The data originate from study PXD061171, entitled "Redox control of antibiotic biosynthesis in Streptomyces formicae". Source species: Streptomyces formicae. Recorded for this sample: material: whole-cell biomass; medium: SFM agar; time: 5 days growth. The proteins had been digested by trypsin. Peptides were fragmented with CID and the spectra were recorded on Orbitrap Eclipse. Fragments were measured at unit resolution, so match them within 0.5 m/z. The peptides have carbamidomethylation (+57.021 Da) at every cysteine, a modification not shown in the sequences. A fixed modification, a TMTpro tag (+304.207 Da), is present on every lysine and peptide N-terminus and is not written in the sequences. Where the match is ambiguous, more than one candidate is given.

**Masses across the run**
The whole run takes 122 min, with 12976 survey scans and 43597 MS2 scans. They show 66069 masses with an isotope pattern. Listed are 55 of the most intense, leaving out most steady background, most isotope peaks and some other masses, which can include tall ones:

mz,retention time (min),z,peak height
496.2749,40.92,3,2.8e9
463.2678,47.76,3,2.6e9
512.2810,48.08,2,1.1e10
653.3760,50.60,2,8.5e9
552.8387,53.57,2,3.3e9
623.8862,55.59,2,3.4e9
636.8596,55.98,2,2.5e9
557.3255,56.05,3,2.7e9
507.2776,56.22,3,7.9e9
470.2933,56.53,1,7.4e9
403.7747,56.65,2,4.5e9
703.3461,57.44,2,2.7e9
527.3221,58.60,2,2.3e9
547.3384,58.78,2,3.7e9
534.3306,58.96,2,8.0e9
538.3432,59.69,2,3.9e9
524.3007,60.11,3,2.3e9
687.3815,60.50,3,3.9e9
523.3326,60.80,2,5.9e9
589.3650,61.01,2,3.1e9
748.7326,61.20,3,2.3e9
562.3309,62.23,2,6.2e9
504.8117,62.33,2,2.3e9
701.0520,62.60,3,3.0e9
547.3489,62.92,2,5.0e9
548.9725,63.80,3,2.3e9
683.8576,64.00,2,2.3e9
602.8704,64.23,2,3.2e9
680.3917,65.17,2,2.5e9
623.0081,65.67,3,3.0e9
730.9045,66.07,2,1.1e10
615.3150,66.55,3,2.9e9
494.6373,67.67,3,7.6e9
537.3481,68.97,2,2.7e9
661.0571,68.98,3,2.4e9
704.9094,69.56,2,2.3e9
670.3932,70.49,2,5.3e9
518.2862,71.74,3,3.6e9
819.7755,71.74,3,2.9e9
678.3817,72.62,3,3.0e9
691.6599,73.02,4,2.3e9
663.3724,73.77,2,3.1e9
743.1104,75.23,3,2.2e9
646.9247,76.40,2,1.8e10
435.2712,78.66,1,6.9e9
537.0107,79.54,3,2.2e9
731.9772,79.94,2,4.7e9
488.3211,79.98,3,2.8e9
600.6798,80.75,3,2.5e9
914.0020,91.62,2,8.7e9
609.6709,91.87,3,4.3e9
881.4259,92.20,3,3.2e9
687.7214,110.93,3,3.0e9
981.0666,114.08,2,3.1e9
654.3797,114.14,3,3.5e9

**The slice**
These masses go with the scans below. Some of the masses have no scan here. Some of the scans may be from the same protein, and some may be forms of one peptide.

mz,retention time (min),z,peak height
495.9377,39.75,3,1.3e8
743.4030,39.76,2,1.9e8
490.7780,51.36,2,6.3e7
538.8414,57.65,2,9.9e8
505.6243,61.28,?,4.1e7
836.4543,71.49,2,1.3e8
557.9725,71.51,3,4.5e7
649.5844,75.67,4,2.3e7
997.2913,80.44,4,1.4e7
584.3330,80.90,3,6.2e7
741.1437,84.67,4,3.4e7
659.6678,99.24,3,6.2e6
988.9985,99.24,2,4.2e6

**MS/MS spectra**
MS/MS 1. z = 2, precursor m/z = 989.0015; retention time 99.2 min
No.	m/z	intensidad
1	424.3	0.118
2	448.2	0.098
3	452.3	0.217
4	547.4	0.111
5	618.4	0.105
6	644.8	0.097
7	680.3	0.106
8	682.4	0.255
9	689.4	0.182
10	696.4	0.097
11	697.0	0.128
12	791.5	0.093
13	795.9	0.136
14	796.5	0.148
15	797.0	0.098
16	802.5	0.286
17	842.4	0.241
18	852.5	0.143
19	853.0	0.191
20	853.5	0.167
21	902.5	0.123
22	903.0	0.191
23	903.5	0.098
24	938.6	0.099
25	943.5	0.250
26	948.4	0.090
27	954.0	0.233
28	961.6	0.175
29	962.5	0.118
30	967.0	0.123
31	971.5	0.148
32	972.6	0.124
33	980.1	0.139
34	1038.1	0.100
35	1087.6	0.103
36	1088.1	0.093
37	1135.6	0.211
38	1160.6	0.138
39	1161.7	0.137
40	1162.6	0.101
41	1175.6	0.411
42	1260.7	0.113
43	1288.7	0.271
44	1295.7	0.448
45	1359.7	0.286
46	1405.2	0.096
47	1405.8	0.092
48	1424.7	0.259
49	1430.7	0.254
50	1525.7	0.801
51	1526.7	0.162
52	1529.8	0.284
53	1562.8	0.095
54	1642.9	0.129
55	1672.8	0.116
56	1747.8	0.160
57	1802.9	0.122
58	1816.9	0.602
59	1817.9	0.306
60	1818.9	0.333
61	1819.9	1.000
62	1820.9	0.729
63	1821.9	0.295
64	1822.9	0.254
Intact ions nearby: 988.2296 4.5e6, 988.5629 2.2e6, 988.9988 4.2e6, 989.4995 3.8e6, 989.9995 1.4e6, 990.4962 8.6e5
Fragment assignments:
448.2	y3 +ICR
547.4	y4 +V
618.4	y5 +A
689.4	y6 +A
802.5	y7 +L
1135.6	y10 +FGE
1295.7	y11 +C
1424.7	y12 +E
1525.7	y13 +T
452.3	b1 +F
682.4	b3 +TE
842.4	b4 +C
1175.6	b7 +FGE
1288.7	b8 +L
1359.7	b9 +A
1430.7	b10 +A
1529.8	b11 +V
1642.9	b12 +I
1802.9	b13 +C
424.3	a1
961.6	a5
971.5	b5-18 or y9-17
980.1	prec-18^2+
1526.7	y13 iso1
Possible sequences:
#1 FTECFGELAAVICR 0.99
From: D-inositol 3-phosphate glycosyltransferase (KY5_5286, A0A291QFP8)

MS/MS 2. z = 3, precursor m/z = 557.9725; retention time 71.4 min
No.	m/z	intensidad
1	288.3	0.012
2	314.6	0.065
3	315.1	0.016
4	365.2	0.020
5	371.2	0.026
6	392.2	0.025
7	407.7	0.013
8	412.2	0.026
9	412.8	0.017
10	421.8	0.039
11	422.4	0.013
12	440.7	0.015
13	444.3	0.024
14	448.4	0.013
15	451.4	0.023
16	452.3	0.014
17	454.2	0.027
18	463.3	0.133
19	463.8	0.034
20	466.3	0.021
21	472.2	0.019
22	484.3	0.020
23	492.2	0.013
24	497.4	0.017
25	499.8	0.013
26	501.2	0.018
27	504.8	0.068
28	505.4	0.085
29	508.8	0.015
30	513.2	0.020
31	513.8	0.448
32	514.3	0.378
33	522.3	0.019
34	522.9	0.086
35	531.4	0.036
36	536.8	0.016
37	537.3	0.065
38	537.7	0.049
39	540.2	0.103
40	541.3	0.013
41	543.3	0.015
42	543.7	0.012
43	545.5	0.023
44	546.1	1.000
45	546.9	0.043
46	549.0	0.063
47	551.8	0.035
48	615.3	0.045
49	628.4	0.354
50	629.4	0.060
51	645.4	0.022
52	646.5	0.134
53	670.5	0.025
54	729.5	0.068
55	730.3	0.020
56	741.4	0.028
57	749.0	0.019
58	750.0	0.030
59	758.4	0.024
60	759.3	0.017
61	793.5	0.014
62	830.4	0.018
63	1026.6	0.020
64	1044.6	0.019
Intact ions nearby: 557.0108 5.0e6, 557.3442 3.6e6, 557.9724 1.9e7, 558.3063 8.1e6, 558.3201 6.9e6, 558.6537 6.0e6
Fragment assignments:
531.4	y4
628.4	y5 +P
729.5	y6 +T
365.2	y6^2+
466.3	y8^2+ +TT
670.5	b3 +TTY
741.4	b4 +A
522.9	b7^2+ +TTT
463.3	b6-18^2+
513.8	b7-18^2+
629.4	y5 iso1
730.3	y6 iso1
Possible sequences:
#1 TTYATTTPGWLR 0.99
From: Penicillin amidase family protein (KY5_0496c, A0A291Q1Z8)

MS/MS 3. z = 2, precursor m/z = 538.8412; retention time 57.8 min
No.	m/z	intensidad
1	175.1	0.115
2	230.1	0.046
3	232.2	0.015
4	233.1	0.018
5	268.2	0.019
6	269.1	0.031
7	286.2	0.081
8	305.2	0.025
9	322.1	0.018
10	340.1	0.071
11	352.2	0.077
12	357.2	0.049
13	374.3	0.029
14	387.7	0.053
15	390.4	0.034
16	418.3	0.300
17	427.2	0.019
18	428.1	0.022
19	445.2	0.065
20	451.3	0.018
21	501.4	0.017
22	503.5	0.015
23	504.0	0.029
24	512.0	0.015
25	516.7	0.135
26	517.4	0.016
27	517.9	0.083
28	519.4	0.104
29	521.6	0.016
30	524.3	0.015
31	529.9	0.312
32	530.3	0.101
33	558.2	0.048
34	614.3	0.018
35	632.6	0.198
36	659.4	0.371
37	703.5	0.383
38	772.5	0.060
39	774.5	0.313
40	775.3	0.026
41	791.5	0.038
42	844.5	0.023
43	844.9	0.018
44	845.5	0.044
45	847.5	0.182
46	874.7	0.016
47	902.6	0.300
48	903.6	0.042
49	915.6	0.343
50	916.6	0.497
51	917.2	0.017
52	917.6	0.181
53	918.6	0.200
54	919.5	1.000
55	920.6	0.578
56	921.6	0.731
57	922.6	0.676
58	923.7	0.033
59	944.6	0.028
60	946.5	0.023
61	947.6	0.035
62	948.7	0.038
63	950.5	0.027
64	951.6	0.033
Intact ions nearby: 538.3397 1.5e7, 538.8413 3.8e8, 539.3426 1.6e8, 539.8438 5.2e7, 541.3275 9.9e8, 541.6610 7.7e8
Fragment assignments:
175.1	y1 +R
374.3	y3 +AQ
445.2	y4 +A
659.4	y6 +TL
418.3	b1 +L
519.4	b2 +T
632.6	b3 +L
703.5	b4 +A
774.5	b5 +A
902.6	b6 +Q
286.2	y2-17
357.2	y3-17
501.4	b2-18
390.4	a1
529.9	prec-18^2+
903.6	b6 iso1
Possible sequences:
#1 LTLAAQR 0.99
From: PspA/IM30 family protein (J4032_27125, A0ABY3WVT5)

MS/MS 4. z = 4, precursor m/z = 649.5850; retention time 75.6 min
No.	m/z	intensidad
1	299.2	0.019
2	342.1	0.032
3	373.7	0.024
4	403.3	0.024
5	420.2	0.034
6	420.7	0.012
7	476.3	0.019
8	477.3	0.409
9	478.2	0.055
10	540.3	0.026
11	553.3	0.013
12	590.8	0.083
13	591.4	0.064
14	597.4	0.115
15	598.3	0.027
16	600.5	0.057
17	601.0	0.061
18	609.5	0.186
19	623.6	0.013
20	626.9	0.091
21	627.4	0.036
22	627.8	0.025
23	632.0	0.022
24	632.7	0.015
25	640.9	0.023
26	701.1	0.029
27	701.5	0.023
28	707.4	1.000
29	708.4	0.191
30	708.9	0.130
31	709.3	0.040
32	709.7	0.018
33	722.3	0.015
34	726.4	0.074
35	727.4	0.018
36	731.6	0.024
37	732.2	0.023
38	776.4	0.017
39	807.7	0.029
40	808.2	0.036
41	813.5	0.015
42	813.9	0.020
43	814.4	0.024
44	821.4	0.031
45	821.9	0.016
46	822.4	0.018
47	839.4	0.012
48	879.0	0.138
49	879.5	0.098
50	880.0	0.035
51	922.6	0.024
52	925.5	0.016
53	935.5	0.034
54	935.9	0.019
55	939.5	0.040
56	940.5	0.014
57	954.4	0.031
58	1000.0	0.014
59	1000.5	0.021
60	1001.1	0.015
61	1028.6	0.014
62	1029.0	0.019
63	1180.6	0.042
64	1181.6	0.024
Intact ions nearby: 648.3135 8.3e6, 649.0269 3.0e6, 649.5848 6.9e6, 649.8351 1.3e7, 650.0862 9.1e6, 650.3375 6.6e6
Fragment assignments:
403.3	y3 +VER
540.3	y4 +H
597.4	y5 +G
726.4	y6 +E
954.4	y8 +DL
1180.6	y10 +PE
590.8	y10^2+
707.4	y17^3+
477.3	b2 +GD
626.9	b8^2+
708.9	b9^2+ +Y
879.0	b12^2+ +PED
935.5	b13^2+ +L
478.2	b2 iso1
598.3	y5 iso1
727.4	y6 iso1
1181.6	y10 iso1
Possible sequences:
#1 GDLRPVYFYPEDLEGHVER 0.99
From: Penicillin amidase family protein (KY5_0496c, A0A291Q1Z8)

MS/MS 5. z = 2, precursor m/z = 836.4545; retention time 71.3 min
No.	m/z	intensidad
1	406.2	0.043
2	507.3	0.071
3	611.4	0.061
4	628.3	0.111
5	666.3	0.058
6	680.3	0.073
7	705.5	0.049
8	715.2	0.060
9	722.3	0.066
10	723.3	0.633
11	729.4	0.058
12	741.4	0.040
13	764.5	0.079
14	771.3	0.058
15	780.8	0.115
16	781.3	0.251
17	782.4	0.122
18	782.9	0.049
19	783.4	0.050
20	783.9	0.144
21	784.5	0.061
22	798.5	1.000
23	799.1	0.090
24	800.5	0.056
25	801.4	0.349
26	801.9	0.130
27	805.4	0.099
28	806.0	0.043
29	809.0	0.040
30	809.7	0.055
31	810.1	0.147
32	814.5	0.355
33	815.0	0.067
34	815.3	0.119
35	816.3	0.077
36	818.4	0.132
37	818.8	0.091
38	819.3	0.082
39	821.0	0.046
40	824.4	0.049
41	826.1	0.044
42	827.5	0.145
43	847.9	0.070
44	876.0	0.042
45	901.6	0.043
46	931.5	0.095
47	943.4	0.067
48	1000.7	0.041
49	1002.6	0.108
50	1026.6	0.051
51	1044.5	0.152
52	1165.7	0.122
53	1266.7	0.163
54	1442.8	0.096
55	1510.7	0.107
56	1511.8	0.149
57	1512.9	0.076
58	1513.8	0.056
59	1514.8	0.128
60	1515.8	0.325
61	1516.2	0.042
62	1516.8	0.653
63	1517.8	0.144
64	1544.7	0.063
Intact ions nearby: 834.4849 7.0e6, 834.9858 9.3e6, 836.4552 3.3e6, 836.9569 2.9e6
The same neutral mass as scan 2, at another charge and at about the same time. The peaks in common include that scan's b4, y5 and y6.
Fragment assignments:
628.3	y5
729.4	y6 +T
931.5	y8 +TT
1002.6	y9 +A
1165.7	y10 +Y
1266.7	y11 +T
406.2	b1 +T
507.3	b2 +T
741.4	b4 +YA
943.4	b6 +TT
1044.5	b7 +T
611.4	y5-17
723.3	b4-18
824.4	b5-18
1026.6	b7-18
814.5	a5
827.5	prec-18^2+
Possible sequences:
#1 TTYATTTPGWLR 0.99
From: Penicillin amidase family protein (KY5_0496c, A0A291Q1Z8)

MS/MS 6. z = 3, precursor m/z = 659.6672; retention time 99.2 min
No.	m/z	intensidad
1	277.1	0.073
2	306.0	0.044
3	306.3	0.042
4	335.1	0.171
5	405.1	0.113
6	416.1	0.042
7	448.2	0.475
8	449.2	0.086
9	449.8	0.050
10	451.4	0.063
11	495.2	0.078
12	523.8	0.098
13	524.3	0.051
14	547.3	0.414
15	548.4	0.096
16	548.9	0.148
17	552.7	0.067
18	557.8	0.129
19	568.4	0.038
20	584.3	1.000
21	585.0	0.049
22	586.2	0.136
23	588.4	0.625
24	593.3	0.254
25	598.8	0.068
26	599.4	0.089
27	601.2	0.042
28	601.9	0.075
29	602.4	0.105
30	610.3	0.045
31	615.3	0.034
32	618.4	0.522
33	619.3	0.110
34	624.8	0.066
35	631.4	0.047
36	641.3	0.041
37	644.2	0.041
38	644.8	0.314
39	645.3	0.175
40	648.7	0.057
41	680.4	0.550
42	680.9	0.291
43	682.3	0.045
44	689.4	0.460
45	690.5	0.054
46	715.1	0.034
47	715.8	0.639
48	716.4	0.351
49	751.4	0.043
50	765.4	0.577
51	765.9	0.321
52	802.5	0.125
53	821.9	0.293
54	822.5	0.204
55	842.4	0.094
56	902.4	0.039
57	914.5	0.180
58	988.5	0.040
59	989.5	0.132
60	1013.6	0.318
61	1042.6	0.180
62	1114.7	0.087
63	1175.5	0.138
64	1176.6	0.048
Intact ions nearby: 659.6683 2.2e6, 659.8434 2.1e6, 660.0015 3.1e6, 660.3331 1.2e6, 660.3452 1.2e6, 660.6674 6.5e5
The same neutral mass as scan 1, at another charge and at about the same time. Recurring here: scan 1's b3, b4, b7, y3, y4, y5, y6 and y7.
Fragment assignments:
335.1	y2 +CR
448.2	y3 +I
547.3	y4 +V
618.4	y5 +A
689.4	y6 +A
802.5	y7 +L
988.5	y9 +GE
568.4	y10^2+ +F
682.3	b3 +FTE
842.4	b4 +C
989.5	b5 +F
523.8	b6^2+ +G
1175.5	b7 +E
588.4	b7^2+
644.8	b8^2+ +L
680.4	b9^2+ +A
715.8	b10^2+ +A
765.4	b11^2+ +V
821.9	b12^2+ +I
914.5	y8-17
449.2	y3 iso1
548.4	y4 iso1
619.3	y5 iso1
690.5	y6 iso1
1176.6	b7 iso1
Possible sequences:
#1 FTECFGELAAVICR 0.99
From: D-inositol 3-phosphate glycosyltransferase (KY5_5286, A0A291QFP8)

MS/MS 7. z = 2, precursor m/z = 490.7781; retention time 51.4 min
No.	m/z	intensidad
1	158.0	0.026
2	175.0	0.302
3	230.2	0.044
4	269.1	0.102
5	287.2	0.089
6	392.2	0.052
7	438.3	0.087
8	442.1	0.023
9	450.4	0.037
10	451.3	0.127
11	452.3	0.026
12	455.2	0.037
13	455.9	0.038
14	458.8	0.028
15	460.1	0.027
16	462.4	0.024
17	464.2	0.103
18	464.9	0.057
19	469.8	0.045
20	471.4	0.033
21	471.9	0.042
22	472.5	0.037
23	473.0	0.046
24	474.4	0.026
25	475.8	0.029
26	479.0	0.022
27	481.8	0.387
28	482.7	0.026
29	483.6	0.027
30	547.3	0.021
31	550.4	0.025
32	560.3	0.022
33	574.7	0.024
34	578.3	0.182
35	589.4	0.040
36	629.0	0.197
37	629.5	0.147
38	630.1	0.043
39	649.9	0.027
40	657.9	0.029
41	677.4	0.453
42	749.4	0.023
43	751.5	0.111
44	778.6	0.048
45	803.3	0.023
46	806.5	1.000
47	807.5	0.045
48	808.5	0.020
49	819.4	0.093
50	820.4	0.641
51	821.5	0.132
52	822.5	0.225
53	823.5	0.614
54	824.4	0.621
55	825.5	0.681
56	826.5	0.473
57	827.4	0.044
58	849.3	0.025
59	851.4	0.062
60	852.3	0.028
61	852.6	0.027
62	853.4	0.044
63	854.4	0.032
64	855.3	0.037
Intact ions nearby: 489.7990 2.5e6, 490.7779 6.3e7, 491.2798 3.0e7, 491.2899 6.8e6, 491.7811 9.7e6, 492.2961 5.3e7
Fragment assignments: -
Possible sequences: no reliable match

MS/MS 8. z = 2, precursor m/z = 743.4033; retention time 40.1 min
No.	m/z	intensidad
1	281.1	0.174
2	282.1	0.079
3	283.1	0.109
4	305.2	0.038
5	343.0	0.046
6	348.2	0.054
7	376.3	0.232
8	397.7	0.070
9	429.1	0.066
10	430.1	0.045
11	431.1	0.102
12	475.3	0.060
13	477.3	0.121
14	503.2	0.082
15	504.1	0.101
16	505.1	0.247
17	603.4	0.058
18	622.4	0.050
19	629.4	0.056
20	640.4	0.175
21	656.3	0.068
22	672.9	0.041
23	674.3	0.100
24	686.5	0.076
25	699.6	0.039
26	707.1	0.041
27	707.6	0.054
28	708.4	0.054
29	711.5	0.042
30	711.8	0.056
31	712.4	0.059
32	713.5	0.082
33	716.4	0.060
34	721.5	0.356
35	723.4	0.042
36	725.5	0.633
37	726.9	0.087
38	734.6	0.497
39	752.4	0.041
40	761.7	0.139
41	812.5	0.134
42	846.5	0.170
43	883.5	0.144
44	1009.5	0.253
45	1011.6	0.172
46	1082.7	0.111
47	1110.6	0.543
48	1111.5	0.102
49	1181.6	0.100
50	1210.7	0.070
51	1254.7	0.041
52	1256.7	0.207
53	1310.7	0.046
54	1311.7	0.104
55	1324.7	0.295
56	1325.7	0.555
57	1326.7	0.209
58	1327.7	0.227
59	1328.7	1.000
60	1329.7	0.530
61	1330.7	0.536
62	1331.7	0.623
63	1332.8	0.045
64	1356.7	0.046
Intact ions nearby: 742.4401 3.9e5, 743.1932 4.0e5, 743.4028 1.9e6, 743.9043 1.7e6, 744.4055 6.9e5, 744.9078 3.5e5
Fragment assignments:
475.3	y4
603.4	y5 +Q
674.3	y6 +A
846.5	y8 +TA
1009.5	y9 +Y
1110.6	y10 +T
376.3	b1 +A
477.3	b2 +T
640.4	b3 +Y
812.5	b5 +TA
883.5	b6 +A
1011.6	b7 +Q
1082.7	b8 +A
1210.7	b9 +Q
1311.7	b10 +T
656.3	y6-18
622.4	b3-18
723.4	b4-18
348.2	a1
713.5	a4
734.6	prec-18^2+
1111.5	y10 iso1
Possible sequences:
#1 ATYTAAQAQTR 0.99
From: PspA/IM30 family protein (J4032_27125, A0ABY3WVT5)

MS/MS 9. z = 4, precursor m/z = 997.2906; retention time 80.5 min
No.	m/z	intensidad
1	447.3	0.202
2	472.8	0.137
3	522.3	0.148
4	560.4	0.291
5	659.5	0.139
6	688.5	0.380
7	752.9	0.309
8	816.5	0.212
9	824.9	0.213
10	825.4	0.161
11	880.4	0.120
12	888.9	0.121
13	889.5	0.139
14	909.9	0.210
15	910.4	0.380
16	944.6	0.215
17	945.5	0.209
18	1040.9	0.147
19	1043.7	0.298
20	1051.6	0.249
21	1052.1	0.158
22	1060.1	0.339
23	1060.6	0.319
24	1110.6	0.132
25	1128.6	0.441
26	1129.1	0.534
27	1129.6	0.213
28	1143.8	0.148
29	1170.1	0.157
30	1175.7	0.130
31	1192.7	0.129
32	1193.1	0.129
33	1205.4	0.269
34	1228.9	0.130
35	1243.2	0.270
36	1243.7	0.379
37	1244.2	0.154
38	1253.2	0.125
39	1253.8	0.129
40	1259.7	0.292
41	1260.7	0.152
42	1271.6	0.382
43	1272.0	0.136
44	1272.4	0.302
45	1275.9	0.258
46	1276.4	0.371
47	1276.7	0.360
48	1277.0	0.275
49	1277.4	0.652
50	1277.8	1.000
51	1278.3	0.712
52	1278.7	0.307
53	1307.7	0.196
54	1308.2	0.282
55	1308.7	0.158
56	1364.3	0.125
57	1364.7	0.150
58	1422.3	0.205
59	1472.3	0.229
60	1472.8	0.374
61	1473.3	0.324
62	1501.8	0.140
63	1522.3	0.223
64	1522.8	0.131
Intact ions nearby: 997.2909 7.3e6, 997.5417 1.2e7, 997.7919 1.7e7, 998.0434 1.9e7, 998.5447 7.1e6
Fragment assignments:
659.5	y6
1060.1	y16^2+
1129.1	y17^2+ +H
752.9	y17^3+
1193.1	y18^2+ +Q
1243.2	y19^2+ +T
1308.2	y20^2+ +E
1364.3	y21^2+ +L
1472.8	y23^2+ +TD
1522.3	y24^2+ +V
447.3	b2 +AA
560.4	b3 +L
688.5	b4 +Q
816.5	b5 +Q
944.6	b6 +Q
1043.7	b7 +V
1259.7	b9 +TD
1501.8	b11 +LE
1170.1	b18^2+
1143.8	b25^3+
1228.9	b28^3+ +LAA
1271.6	b29^3+ +Q
1253.8	b20-18^2+
1260.7	b9 iso1
Possible sequences:
#1 AALQQQVTDLETQHQTLQGEEEKLTLAAQR 0.99
From: PspA/IM30 family protein (J4032_27125, A0ABY3WVT5)

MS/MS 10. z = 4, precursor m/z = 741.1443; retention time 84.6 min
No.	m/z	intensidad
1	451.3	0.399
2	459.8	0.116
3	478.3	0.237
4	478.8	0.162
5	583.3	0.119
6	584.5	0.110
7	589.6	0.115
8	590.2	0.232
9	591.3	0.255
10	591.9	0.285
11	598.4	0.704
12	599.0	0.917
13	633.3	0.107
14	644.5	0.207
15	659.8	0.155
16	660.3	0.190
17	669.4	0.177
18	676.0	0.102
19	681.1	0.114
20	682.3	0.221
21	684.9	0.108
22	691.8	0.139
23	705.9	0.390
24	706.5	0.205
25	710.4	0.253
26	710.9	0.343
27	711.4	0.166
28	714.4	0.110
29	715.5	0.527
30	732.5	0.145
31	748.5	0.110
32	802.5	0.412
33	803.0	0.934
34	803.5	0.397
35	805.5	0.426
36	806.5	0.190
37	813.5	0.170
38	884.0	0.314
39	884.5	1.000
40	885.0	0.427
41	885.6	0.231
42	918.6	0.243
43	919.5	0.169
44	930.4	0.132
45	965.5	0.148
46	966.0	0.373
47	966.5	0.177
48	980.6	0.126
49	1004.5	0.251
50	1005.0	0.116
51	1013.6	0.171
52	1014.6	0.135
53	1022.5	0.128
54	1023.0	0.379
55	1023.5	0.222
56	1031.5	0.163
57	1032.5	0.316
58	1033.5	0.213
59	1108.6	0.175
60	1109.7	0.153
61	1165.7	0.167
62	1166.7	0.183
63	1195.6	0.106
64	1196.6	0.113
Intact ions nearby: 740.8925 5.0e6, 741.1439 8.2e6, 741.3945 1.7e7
Fragment assignments:
659.8	y11^2+
710.4	y12^2+ +T
802.5	y14^2+ +LA
884.0	y15^2+ +Y
965.5	y16^2+ +Y
1023.0	y17^2+ +N
633.3	b3 +AWA
748.5	b4 +D
805.5	b5 +G
918.6	b6 +L
1032.5	b7 +N
1195.6	b8 +Y
806.5	b5 iso1
919.5	b6 iso1
1033.5	b7 iso1
Possible sequences:
#1 AWADGLNYYLATHPEVRPSVIER 0.99
From: Penicillin amidase family protein (KY5_0496c, A0A291Q1Z8)

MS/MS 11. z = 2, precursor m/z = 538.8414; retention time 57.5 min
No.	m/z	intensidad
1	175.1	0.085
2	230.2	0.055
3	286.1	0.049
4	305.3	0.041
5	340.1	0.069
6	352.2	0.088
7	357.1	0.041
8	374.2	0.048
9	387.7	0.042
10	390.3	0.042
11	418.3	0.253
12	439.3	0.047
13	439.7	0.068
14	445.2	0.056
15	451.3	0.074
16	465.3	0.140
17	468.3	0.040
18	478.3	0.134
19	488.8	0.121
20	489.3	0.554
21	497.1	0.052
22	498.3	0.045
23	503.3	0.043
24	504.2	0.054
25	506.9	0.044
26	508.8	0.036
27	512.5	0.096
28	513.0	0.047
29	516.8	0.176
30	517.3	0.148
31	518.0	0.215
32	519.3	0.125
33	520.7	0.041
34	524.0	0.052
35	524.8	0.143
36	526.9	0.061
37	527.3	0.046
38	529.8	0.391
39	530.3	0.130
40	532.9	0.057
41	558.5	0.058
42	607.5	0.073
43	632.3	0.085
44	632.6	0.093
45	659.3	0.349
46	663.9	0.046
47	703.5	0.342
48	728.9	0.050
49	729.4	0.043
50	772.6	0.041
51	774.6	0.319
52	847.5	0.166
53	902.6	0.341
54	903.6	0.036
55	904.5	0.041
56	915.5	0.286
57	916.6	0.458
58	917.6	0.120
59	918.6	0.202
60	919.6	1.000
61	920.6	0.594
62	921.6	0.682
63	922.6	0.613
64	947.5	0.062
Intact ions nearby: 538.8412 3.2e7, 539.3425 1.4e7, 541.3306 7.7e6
The same precursor as scan 3 and at about the same time. The peaks in common include that scan's b3, b4, b5, b6, y1, y3, y4 and y6.
Fragment assignments:
175.1	y1 +R
374.2	y3 +AQ
445.2	y4 +A
558.5	y5 +L
659.3	y6 +T
418.3	b1 +L
519.3	b2 +T
632.6	b3 +L
703.5	b4 +A
774.6	b5 +A
902.6	b6 +Q
286.1	y2-17
390.3	a1
529.8	prec-18^2+
903.6	b6 iso1
Possible sequences:
#1 LTLAAQR 0.99
From: PspA/IM30 family protein (J4032_27125, A0ABY3WVT5)

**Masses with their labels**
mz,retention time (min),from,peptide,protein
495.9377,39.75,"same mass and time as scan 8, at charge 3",ATYTAAQAQTR,PspA/IM30 family protein (A0ABY3WVT5)
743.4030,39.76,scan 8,ATYTAAQAQTR,PspA/IM30 family protein (A0ABY3WVT5)
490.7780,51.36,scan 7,unlabelled,-
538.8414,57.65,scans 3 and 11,LTLAAQR,PspA/IM30 family protein (A0ABY3WVT5)
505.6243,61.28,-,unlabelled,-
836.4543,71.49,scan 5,TTYATTTPGWLR,Penicillin amidase family protein (A0A291Q1Z8)
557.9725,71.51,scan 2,TTYATTTPGWLR,Penicillin amidase family protein (A0A291Q1Z8)
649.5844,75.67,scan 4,GDLRPVYFYPEDLEGHVER,Penicillin amidase family protein (A0A291Q1Z8)
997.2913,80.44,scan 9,AALQQQVTDLETQHQTLQGEEEKLTLAAQR,PspA/IM30 family protein (A0ABY3WVT5)
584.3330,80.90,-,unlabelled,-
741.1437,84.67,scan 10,AWADGLNYYLATHPEVRPSVIER,Penicillin amidase family protein (A0A291Q1Z8)
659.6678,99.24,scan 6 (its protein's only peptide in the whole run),FTECFGELAAVICR,D-inositol 3-phosphate glycosyltransferase (A0A291QFP8) (rests on one peptide)
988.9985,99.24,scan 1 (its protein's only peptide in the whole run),FTECFGELAAVICR,D-inositol 3-phosphate glycosyltransferase (A0A291QFP8) (rests on one peptide)

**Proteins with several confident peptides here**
- Scans 2, 4, 5 and 10: 3 peptides of Penicillin amidase family protein (KY5_0496c, A0A291Q1Z8). These scans cover residues 127-138, 143-165 and 721-739 of its 745 residues.
- Scans 3, 8, 9 and 11: 3 peptides of PspA/IM30 family protein (J4032_27125, A0ABY3WVT5). These scans cover residues 92-121 and 138-148 of its 263 residues.